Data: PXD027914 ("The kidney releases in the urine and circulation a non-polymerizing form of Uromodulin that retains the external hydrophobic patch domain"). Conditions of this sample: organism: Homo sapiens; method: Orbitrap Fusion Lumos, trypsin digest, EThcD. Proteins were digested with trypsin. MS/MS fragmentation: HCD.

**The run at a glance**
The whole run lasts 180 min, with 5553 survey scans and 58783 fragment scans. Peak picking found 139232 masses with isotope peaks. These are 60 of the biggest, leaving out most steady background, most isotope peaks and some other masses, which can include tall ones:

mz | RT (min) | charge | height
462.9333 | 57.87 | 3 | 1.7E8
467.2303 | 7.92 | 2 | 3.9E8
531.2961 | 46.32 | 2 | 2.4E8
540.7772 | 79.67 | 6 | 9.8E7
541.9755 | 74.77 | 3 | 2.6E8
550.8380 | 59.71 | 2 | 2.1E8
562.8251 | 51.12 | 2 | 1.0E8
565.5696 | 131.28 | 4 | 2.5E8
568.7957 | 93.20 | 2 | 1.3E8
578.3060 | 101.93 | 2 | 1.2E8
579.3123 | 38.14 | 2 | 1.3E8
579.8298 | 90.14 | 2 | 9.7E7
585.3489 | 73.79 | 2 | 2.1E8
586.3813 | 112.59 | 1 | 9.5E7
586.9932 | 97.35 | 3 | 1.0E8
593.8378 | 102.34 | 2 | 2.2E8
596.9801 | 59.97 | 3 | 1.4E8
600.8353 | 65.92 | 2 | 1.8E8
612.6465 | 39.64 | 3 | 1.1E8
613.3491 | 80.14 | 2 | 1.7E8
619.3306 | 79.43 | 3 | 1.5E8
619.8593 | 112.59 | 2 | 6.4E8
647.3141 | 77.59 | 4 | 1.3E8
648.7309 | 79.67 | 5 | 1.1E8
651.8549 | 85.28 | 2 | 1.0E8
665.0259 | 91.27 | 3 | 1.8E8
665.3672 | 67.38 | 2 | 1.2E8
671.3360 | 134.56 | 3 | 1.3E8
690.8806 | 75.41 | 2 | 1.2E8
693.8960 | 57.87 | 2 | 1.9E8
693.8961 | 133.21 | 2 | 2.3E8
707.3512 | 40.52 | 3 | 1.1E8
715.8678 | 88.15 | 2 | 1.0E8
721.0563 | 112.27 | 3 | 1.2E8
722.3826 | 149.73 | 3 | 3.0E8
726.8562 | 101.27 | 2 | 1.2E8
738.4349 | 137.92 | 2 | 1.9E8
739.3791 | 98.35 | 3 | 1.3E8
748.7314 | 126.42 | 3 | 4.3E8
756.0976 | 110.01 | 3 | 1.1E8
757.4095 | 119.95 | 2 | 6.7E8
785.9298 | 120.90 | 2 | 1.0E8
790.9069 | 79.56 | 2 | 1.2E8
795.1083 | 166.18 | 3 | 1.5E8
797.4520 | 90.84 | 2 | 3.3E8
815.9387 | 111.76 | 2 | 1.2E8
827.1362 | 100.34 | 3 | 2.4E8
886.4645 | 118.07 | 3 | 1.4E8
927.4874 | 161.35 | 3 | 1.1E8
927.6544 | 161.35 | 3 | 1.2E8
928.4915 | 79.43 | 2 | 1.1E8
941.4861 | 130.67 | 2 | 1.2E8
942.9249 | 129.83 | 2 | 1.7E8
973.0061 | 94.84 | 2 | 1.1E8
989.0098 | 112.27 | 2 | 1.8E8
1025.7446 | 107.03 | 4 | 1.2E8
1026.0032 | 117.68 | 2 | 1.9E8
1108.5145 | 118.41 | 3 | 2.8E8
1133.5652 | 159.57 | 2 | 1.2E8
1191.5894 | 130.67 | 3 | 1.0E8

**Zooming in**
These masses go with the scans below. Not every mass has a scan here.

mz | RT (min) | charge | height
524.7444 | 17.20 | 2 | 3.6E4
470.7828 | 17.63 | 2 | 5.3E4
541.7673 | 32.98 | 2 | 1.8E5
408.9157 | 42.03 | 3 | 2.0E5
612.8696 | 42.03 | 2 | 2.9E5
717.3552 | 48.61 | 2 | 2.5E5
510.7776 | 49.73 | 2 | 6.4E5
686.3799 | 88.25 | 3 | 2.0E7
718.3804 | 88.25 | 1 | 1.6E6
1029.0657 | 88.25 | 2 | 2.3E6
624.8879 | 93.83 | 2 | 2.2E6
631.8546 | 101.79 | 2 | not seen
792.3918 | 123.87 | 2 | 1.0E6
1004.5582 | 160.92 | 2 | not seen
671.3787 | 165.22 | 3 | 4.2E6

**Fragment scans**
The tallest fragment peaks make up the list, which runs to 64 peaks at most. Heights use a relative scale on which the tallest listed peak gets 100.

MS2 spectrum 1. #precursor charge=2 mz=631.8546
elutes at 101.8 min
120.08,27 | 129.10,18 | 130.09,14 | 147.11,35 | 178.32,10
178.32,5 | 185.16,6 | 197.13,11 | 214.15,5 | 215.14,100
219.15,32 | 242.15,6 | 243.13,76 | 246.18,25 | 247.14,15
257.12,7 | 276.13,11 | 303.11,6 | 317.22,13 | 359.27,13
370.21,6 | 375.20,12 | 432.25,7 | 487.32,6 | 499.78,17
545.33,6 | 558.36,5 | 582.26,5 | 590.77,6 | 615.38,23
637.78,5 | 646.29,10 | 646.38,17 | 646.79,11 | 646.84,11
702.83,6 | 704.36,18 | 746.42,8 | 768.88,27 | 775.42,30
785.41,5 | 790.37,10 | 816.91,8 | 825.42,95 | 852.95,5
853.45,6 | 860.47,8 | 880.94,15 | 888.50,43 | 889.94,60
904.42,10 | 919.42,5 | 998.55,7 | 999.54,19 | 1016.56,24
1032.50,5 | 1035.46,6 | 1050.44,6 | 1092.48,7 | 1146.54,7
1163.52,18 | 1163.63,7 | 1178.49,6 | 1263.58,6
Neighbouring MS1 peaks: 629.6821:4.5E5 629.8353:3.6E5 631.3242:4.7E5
Peak annotations:
mz,ion
147.11,y1+
317.22,y3+
432.25,y4+
545.33,y5+
646.38,y6+
775.42,y7+
888.50,y8+
1016.56,y9+
1163.63,y10+
247.14,b2+
375.20,b3+
129.10,y1-H2O+
130.09,y1-NH3+
998.55,y9-H2O+
999.54,y9-NH3+
499.78,y9-H2O++
219.15,a2+
120.08,immonium F
Candidate: VFQLETLDGLK - tentative, 50%; else VFQLETLDGIK - tentative, 50%
The sequence fits with Ile and with Leu.

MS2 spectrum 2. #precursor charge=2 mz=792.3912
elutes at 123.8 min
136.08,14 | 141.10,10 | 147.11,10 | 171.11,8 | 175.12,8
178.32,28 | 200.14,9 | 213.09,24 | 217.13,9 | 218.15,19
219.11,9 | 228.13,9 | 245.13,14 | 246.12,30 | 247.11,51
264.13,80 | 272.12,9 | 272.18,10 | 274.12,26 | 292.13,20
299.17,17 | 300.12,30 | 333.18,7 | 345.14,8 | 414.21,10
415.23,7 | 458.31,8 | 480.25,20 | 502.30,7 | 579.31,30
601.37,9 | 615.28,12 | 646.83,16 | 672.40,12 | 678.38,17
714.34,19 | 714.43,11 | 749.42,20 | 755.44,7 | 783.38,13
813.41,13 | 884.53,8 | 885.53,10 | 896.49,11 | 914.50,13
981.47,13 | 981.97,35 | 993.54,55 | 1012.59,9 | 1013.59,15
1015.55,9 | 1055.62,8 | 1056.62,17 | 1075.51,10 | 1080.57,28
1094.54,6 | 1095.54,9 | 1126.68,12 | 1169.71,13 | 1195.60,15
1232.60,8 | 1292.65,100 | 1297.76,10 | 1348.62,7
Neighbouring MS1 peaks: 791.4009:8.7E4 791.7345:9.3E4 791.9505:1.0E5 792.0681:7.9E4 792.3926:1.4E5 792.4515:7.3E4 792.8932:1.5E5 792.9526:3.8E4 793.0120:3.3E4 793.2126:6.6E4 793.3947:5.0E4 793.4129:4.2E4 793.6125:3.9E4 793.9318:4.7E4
Peak annotations:
mz,ion
147.11,y1+
218.15,y2+
333.18,y3+
480.25,y4+
579.31,y5+
678.38,y6+
749.42,y7+
896.49,y8+
993.54,y9+
1080.57,y10+
1195.60,y11+
1292.65,y12+
646.83,y12++
292.13,b2+
200.14,y2-H2O+
274.12,b2-H2O+
1348.62,b12-H2O+
264.13,a2+
783.38,parent-H2O++
171.11,internal AV
213.09,internal PD
217.13,internal PF-CO
219.11,internal FA
245.13,internal PF
300.12,internal PDS
415.23,internal PFAV
615.28,internal PDSPFA
136.08,immonium Y
Candidate: QYPDSPFAVVFDAK - firm, 99%
Another precursor seems to contribute: LWNLVTQGAKPSFRPDKDFVNC(cam)MGALTGGQAVQQVK (5+), giving b3+ 414.21, y4+ 502.30, y5+ 601.37, y6+ 672.40, y9+ 914.50, y10+ 1015.55

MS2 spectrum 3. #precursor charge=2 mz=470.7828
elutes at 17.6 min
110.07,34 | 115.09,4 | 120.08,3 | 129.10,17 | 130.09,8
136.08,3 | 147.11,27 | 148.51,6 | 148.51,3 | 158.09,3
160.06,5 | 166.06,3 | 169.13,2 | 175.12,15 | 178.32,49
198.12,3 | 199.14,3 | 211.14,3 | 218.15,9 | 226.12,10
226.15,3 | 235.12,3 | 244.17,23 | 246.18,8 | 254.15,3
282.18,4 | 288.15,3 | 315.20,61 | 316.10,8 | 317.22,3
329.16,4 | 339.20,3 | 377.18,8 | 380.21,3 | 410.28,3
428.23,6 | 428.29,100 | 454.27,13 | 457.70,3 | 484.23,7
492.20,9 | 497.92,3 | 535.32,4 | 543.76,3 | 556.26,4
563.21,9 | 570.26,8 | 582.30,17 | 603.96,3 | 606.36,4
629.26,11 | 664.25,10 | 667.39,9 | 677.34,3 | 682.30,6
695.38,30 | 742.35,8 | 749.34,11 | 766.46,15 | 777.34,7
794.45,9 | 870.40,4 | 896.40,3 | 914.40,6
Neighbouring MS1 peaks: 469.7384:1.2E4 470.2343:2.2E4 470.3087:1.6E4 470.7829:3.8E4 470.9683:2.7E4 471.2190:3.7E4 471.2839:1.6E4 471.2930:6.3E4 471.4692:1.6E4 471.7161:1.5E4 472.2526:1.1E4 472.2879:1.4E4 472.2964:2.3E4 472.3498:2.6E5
Peak annotations: nothing assigned
Candidate: no confident match

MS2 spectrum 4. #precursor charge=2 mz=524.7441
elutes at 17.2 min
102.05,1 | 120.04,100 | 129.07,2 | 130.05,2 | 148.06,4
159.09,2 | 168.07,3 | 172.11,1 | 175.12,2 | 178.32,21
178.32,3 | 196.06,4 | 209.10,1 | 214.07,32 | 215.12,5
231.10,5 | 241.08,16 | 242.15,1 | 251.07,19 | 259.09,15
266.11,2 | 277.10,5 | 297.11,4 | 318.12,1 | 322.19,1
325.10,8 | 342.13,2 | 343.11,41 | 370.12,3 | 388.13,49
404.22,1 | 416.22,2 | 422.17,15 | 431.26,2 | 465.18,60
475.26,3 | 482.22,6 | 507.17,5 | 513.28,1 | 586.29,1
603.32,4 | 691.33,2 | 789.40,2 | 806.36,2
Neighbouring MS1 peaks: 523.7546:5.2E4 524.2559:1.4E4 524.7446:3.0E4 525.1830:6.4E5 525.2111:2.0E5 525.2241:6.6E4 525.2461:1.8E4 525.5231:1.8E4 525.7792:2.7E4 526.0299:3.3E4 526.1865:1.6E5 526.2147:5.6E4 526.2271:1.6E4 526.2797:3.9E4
Peak annotations:
mz,ion
175.12,y1+
404.22,y3+
475.26,y4+
603.32,y5+
789.40,y6+
586.29,y5-NH3+
159.09,immonium W
Candidate: DGSWQAQTR - good, 85%

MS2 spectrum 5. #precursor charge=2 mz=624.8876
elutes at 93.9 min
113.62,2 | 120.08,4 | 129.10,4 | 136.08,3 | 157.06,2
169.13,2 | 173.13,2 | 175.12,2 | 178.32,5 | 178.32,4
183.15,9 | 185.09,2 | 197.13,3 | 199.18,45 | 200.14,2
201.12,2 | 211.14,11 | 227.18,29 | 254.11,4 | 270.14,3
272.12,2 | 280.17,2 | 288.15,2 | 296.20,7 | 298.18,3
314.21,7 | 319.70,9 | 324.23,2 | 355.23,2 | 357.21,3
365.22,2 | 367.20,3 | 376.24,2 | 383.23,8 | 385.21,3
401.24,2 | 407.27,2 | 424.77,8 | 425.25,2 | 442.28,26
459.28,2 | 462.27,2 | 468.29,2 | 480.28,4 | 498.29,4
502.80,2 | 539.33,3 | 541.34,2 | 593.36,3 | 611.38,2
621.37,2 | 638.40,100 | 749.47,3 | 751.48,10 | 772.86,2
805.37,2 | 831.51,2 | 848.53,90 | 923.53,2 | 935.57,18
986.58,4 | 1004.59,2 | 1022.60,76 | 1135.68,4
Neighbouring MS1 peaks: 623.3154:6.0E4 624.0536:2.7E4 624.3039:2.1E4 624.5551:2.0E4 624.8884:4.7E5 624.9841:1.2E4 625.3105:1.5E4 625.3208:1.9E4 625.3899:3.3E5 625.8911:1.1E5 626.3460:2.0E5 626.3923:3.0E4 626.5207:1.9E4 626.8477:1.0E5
Peak annotations:
mz,ion
442.28,y4+
541.34,y5+
638.40,y6+
319.70,y6++
751.48,y7+
376.24,y7++
848.53,y8+
424.77,y8++
935.57,y9+
468.29,y9++
1022.60,y10+
1135.68,y11+
227.18,b2+
314.21,b3+
401.24,b4+
498.29,b5+
611.38,b6+
425.25,y4-NH3+
621.37,y6-NH3+
831.51,y8-NH3+
459.28,y9-H2O++
1004.59,y10-H2O+
502.80,y10-H2O++
296.20,b3-H2O+
383.23,b4-H2O+
480.28,b5-H2O+
593.36,b6-H2O+
199.18,a2+
169.13,internal PV-CO
173.13,internal LS-CO
183.15,internal PL-CO
185.09,internal SP
197.13,internal PV
201.12,internal LS
211.14,internal PL
254.11,internal SSP-H2O
270.14,internal LSS-H2O
272.12,internal SSP
280.17,internal SPL-H2O
288.15,internal LSS
298.18,internal SPL
365.22,internal PVPA
385.21,internal LSSP
407.27,internal PLPV
Candidate: LLSSPLPVPARV - firm, 99%

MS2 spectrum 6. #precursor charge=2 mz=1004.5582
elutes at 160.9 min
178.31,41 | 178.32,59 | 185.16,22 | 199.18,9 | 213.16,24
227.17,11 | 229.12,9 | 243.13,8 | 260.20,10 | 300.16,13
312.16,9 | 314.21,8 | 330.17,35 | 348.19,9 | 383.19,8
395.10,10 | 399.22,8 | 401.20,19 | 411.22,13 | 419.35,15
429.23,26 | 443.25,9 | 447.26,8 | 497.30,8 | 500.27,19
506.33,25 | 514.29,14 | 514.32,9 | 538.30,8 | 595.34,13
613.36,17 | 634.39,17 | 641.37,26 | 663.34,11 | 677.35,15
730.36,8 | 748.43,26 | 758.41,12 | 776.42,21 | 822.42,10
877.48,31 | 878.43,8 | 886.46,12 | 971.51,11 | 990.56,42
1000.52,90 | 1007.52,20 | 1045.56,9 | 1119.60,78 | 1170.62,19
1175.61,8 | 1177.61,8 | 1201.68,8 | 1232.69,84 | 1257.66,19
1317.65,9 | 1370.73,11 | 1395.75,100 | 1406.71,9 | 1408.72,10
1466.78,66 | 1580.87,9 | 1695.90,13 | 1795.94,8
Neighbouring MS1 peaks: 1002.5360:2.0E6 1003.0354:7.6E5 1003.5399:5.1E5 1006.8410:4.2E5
Peak annotations:
mz,ion
260.20,y2+
506.33,y4+
634.39,y6+
748.43,y7+
877.48,y8+
990.56,y9+
1119.60,y10+
1232.69,y11+
1395.75,y12+
1466.78,y13+
1795.94,y16+
213.16,b2+
314.21,b3+
429.23,b4+
613.36,b6+
776.42,b7+
411.22,b4-H2O+
595.34,b6-H2O+
758.41,b7-H2O+
185.16,a2+
229.12,internal DL
243.13,internal LE
300.16,internal DLA
312.16,internal LTD-H2O
330.17,internal LTD
348.19,internal LAY
401.20,internal TDLA
443.25,internal LTDL
Candidate: VLTDLAYLEIENGAFVLK - firm, 99%
Another precursor seems to contribute: KTDPDIAAM(ox)IGTSAALAISGIPFDGPIGAAR (3+), giving y7+ 641.37, y10+ 1000.52, y12+ 1170.62, y13+ 1257.66, y14+ 1370.73

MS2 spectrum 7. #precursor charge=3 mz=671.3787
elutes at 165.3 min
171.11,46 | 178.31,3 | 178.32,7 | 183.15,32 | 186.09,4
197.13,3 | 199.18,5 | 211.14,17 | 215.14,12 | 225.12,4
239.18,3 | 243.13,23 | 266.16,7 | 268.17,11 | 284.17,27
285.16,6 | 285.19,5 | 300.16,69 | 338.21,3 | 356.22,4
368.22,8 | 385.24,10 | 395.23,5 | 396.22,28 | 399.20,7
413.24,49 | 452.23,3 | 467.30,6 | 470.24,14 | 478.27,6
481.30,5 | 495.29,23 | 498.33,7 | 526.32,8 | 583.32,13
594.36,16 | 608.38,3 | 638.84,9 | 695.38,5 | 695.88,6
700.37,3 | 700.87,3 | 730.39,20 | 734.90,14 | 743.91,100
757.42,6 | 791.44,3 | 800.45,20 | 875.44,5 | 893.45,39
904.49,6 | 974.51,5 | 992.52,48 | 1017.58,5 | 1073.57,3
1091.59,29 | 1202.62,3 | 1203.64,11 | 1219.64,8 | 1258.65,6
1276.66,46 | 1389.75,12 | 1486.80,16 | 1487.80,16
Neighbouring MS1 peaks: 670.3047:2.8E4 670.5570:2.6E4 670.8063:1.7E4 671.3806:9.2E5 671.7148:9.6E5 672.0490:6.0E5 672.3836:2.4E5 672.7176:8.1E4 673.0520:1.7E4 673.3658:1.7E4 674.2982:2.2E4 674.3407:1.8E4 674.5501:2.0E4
Peak annotations:
mz,ion
284.17,y2+
399.20,y3+
470.24,y4+
583.32,y5+
730.39,y6+
893.45,y7+
992.52,y8+
1091.59,y9+
1219.64,y10+
1276.66,y11+
638.84,y11++
1389.75,y12+
695.38,y12++
1486.80,y13+
743.91,y13++
800.45,y14++
171.11,b2+
300.16,b3+
413.24,b4+
526.32,b5+
266.16,y2-H2O+
452.23,y4-H2O+
875.44,y7-H2O+
974.51,y8-H2O+
1073.57,y9-H2O+
1202.62,y10-NH3+
1258.65,y11-H2O+
734.90,y13-H2O++
791.44,y14-H2O++
395.23,b4-H2O+
385.24,a4+
498.33,a5+
183.15,internal IP-CO
186.09,internal GQ
211.14,internal IP
215.14,internal IE-CO
225.12,internal IE-H2O
243.13,internal IE
268.17,internal PLG
285.16,internal GQV
338.21,internal IEL-H2O
356.22,internal IEL
396.22,internal PLGQ
495.29,internal PLGQV
594.36,internal PLGQVV
695.88,y12++ isotope
1487.80,y13+ isotope
Candidate: GIELIPLGQVVYFIADHK - firm, 99%

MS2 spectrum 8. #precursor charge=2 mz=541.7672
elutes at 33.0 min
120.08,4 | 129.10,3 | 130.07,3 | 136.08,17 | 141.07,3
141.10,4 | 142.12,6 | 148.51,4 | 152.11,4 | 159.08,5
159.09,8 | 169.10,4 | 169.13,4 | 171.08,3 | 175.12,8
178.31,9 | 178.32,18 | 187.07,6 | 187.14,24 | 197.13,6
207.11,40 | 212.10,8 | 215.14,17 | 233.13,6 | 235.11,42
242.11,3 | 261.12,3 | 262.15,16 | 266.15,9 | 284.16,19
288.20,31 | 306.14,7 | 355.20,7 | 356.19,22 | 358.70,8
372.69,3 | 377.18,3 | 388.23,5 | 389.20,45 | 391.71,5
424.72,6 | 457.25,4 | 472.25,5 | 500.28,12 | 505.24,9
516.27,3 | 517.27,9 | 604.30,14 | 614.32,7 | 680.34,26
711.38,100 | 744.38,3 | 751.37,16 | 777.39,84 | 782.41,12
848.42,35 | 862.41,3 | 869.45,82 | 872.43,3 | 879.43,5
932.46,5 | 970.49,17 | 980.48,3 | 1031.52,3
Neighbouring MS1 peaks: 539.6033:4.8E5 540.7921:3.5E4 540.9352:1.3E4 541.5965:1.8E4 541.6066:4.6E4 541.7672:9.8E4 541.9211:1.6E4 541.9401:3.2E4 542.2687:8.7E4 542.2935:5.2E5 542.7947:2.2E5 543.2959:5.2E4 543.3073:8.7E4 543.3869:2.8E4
Peak annotations:
mz,ion
175.12,y1+
388.23,y3+
517.27,y4+
680.34,y5+
777.39,y6+
389.20,y6++
848.42,y7+
424.72,y7++
235.11,b2+
306.14,b3+
207.11,a2+
136.08,immonium Y
Candidate: AYAPYENVR - firm, 99%
Another precursor seems to contribute: RKGDTWQFVQDSR (3+), giving y2+ 262.15, y3+ 377.18, b4+ 457.25, y4+ 505.24, y5+ 604.30, b6+ 744.38, y6+ 751.37, b7+ 872.43, y7+ 879.43

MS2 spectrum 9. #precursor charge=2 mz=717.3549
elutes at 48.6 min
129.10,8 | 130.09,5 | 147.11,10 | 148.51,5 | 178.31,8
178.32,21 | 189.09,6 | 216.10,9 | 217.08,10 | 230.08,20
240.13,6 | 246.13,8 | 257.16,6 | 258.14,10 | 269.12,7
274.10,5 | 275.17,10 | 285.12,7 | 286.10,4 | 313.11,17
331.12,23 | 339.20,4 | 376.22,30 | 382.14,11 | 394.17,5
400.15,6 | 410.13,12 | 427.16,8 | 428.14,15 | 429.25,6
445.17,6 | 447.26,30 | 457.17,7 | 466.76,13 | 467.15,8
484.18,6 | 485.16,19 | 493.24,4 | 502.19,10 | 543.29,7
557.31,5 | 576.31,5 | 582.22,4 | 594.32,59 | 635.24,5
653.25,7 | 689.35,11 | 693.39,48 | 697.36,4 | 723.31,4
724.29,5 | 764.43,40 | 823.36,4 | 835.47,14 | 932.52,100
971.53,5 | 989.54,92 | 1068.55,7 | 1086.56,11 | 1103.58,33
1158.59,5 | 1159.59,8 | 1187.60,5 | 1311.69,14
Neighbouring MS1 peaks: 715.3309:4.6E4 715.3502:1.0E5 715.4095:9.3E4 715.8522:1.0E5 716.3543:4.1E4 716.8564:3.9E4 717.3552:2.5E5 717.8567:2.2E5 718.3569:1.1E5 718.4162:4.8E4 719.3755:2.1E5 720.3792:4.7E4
Peak annotations:
mz,ion
147.11,y1+
275.17,y2+
376.22,y3+
447.26,y4+
594.32,y5+
693.39,y6+
764.43,y7+
835.47,y8+
932.52,y9+
466.76,y9++
989.54,y10+
1103.58,y11+
230.08,b3+
331.12,b4+
445.17,b5+
502.19,b6+
129.10,y1-H2O+
130.09,y1-NH3+
257.16,y2-H2O+
258.14,y2-NH3+
429.25,y4-H2O+
576.31,y5-H2O+
971.53,y10-H2O+
1086.56,y11-NH3+
543.29,y11-H2O++
1187.60,y12-NH3+
313.11,b4-H2O+
427.16,b5-H2O+
428.14,b5-NH3+
484.18,b6-H2O+
485.16,b6-NH3+
582.22,b7-NH3+
653.25,b8-NH3+
723.31,b9-H2O+
724.29,b9-NH3+
823.36,b10-NH3+
189.09,internal DT-CO
216.10,internal TN
217.08,internal DT
240.13,internal PAA
269.12,internal NGP
274.10,internal GDT
339.20,internal PAAV
557.31,internal PAAVFA
Candidate: GGDTNGPAAVFATQK - firm, 99%

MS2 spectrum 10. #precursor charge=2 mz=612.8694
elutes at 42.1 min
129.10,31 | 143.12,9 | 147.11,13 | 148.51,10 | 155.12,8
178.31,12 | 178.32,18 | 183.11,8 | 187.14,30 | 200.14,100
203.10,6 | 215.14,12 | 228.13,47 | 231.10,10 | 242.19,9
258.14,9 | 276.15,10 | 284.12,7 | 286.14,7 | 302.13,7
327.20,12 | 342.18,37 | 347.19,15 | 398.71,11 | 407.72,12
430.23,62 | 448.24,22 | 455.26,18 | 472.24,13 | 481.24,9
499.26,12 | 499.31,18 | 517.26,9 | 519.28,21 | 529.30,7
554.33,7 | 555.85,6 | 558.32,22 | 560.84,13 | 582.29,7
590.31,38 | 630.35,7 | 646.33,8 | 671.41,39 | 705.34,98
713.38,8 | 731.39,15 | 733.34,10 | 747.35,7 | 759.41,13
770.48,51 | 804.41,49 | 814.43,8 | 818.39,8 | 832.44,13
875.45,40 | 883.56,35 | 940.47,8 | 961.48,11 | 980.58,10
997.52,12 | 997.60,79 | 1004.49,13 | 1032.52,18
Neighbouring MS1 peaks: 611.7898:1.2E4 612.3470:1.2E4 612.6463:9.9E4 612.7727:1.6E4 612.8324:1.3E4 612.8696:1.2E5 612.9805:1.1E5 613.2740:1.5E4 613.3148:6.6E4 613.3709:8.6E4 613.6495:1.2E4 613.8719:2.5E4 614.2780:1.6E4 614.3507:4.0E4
Peak annotations:
mz,ion
147.11,y1+
276.15,y2+
430.23,y4+
558.32,y5+
671.41,y6+
770.48,y7+
883.56,y8+
997.60,y9+
499.31,y9++
555.85,y10++
228.13,b2+
342.18,b3+
455.26,b4+
554.33,b5+
129.10,y1-H2O+
258.14,y2-H2O+
327.20,y6-H2O++
980.58,y9-NH3+
200.14,a2+
242.19,internal IK
284.12,internal PGE
Candidate: NINLVIKPGEK - firm, 99%
Another precursor seems to contribute: TLKGETTTEAVDAATAEK (3+), giving b2+ 215.14, y3+ 347.19, y4+ 448.24, y5+ 519.28, b5+ 529.30, y6+ 590.31, b6+ 630.35, y7+ 705.34, b7+ 731.39, y8+ 804.41, b8+ 832.44, y9+ 875.45, b9+ 961.48, y10+ 1004.49, b10+ 1032.52

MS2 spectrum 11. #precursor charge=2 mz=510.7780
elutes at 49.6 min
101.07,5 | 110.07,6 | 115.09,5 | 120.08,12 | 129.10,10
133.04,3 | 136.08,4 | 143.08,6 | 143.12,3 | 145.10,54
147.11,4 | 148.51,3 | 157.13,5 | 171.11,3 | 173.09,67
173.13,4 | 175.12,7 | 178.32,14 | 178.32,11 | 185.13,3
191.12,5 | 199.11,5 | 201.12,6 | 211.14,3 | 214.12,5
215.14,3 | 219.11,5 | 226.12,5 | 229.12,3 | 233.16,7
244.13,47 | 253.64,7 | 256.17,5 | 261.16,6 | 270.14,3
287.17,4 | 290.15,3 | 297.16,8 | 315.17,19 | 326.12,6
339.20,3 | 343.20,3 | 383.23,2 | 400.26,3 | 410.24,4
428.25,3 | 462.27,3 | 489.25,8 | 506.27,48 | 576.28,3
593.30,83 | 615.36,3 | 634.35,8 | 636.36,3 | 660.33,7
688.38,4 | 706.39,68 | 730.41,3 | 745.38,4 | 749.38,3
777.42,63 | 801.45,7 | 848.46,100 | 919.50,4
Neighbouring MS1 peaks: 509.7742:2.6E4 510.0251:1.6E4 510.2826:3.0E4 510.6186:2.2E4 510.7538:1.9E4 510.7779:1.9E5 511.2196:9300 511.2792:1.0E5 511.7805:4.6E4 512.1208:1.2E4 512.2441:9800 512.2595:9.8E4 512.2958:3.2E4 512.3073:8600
Peak annotations:
mz,ion
175.12,y1+
506.27,y4+
593.30,y5+
297.16,y5++
706.39,y6+
777.42,y7+
848.46,y8+
919.50,y9+
173.09,b2+
244.13,b3+
315.17,b4+
428.25,b5+
489.25,y4-NH3+
576.28,y5-NH3+
688.38,y6-H2O+
226.12,b3-H2O+
410.24,b5-H2O+
145.10,a2+
287.17,a4+
400.26,a5+
115.09,internal AA-CO
143.08,internal AA
157.13,internal AL-CO
173.13,internal LS-CO
185.13,internal AL
201.12,internal LS
214.12,internal AAA
256.17,internal AAL
343.20,internal AALS
120.08,immonium F
Candidate: TAAALSPFSR - firm, 99%

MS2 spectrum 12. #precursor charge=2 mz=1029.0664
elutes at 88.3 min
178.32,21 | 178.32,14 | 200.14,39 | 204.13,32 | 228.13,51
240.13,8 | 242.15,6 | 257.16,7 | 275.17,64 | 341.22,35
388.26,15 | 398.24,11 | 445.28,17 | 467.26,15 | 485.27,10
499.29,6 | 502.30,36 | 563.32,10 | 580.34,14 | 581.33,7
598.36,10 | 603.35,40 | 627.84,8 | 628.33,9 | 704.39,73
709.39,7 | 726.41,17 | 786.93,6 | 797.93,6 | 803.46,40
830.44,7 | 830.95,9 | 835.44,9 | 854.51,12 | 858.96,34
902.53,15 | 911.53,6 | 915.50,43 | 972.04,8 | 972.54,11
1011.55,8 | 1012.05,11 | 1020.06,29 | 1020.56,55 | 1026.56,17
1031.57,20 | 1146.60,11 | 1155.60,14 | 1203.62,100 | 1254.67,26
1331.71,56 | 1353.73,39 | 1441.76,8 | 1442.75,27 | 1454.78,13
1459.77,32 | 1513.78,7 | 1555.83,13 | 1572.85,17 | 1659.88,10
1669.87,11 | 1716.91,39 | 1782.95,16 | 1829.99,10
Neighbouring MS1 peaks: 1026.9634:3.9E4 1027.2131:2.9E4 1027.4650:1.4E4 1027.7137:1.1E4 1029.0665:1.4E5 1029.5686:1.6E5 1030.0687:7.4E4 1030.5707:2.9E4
Peak annotations:
mz,ion
204.13,y2+
275.17,y3+
388.26,y4+
445.28,y5+
502.30,y6+
603.35,y7+
704.39,y8+
803.46,y9+
902.53,y10+
1031.57,y11+
1146.60,y12+
1203.62,y13+
1331.71,y14+
1459.77,y15+
1572.85,y16+
786.93,y16++
1659.88,y17+
830.44,y17++
1716.91,y18+
858.96,y18++
1829.99,y19+
915.50,y19++
972.04,y20++
228.13,b2+
341.22,b3+
398.24,b4+
485.27,b5+
598.36,b6+
726.41,b7+
854.51,b8+
911.53,b9+
1026.56,b10+
1155.60,b11+
1254.67,b12+
627.84,b12++
1353.73,b13+
1454.78,b14+
1555.83,b15+
1669.87,b17+
835.44,b17++
1782.95,b18+
257.16,y3-H2O+
1441.76,y15-H2O+
1442.75,y15-NH3+
467.26,b5-H2O+
580.34,b6-H2O+
581.33,b6-NH3+
709.39,b7-NH3+
797.93,b16-H2O++
200.14,a2+
1020.06,parent-H2O++
1020.56,parent-NH3++
242.15,internal LQ
830.95,y17++ isotope
972.54,y20++ isotope
Candidate: NLLGSLQKGDEVVTTGGIAGK - firm, 99%

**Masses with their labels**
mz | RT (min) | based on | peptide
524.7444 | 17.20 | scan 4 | DGSWQAQTR
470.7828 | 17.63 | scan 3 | unassigned
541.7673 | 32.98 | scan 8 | AYAPYENVR
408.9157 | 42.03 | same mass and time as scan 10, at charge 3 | NINLVIKPGEK
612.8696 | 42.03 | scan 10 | NINLVIKPGEK
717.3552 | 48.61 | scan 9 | GGDTNGPAAVFATQK
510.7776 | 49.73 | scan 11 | TAAALSPFSR
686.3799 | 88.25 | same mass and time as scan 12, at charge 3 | NLLGSLQKGDEVVTTGGIAGK
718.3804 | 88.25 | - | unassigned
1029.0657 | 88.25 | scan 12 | NLLGSLQKGDEVVTTGGIAGK
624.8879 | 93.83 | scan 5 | LLSSPLPVPARV
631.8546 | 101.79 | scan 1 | VFQLETLDGLK (I or L uncertain)
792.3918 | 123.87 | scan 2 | QYPDSPFAVVFDAK
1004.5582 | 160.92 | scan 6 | VLTDLAYLEIENGAFVLK
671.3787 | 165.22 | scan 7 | GIELIPLGQVVYFIADHK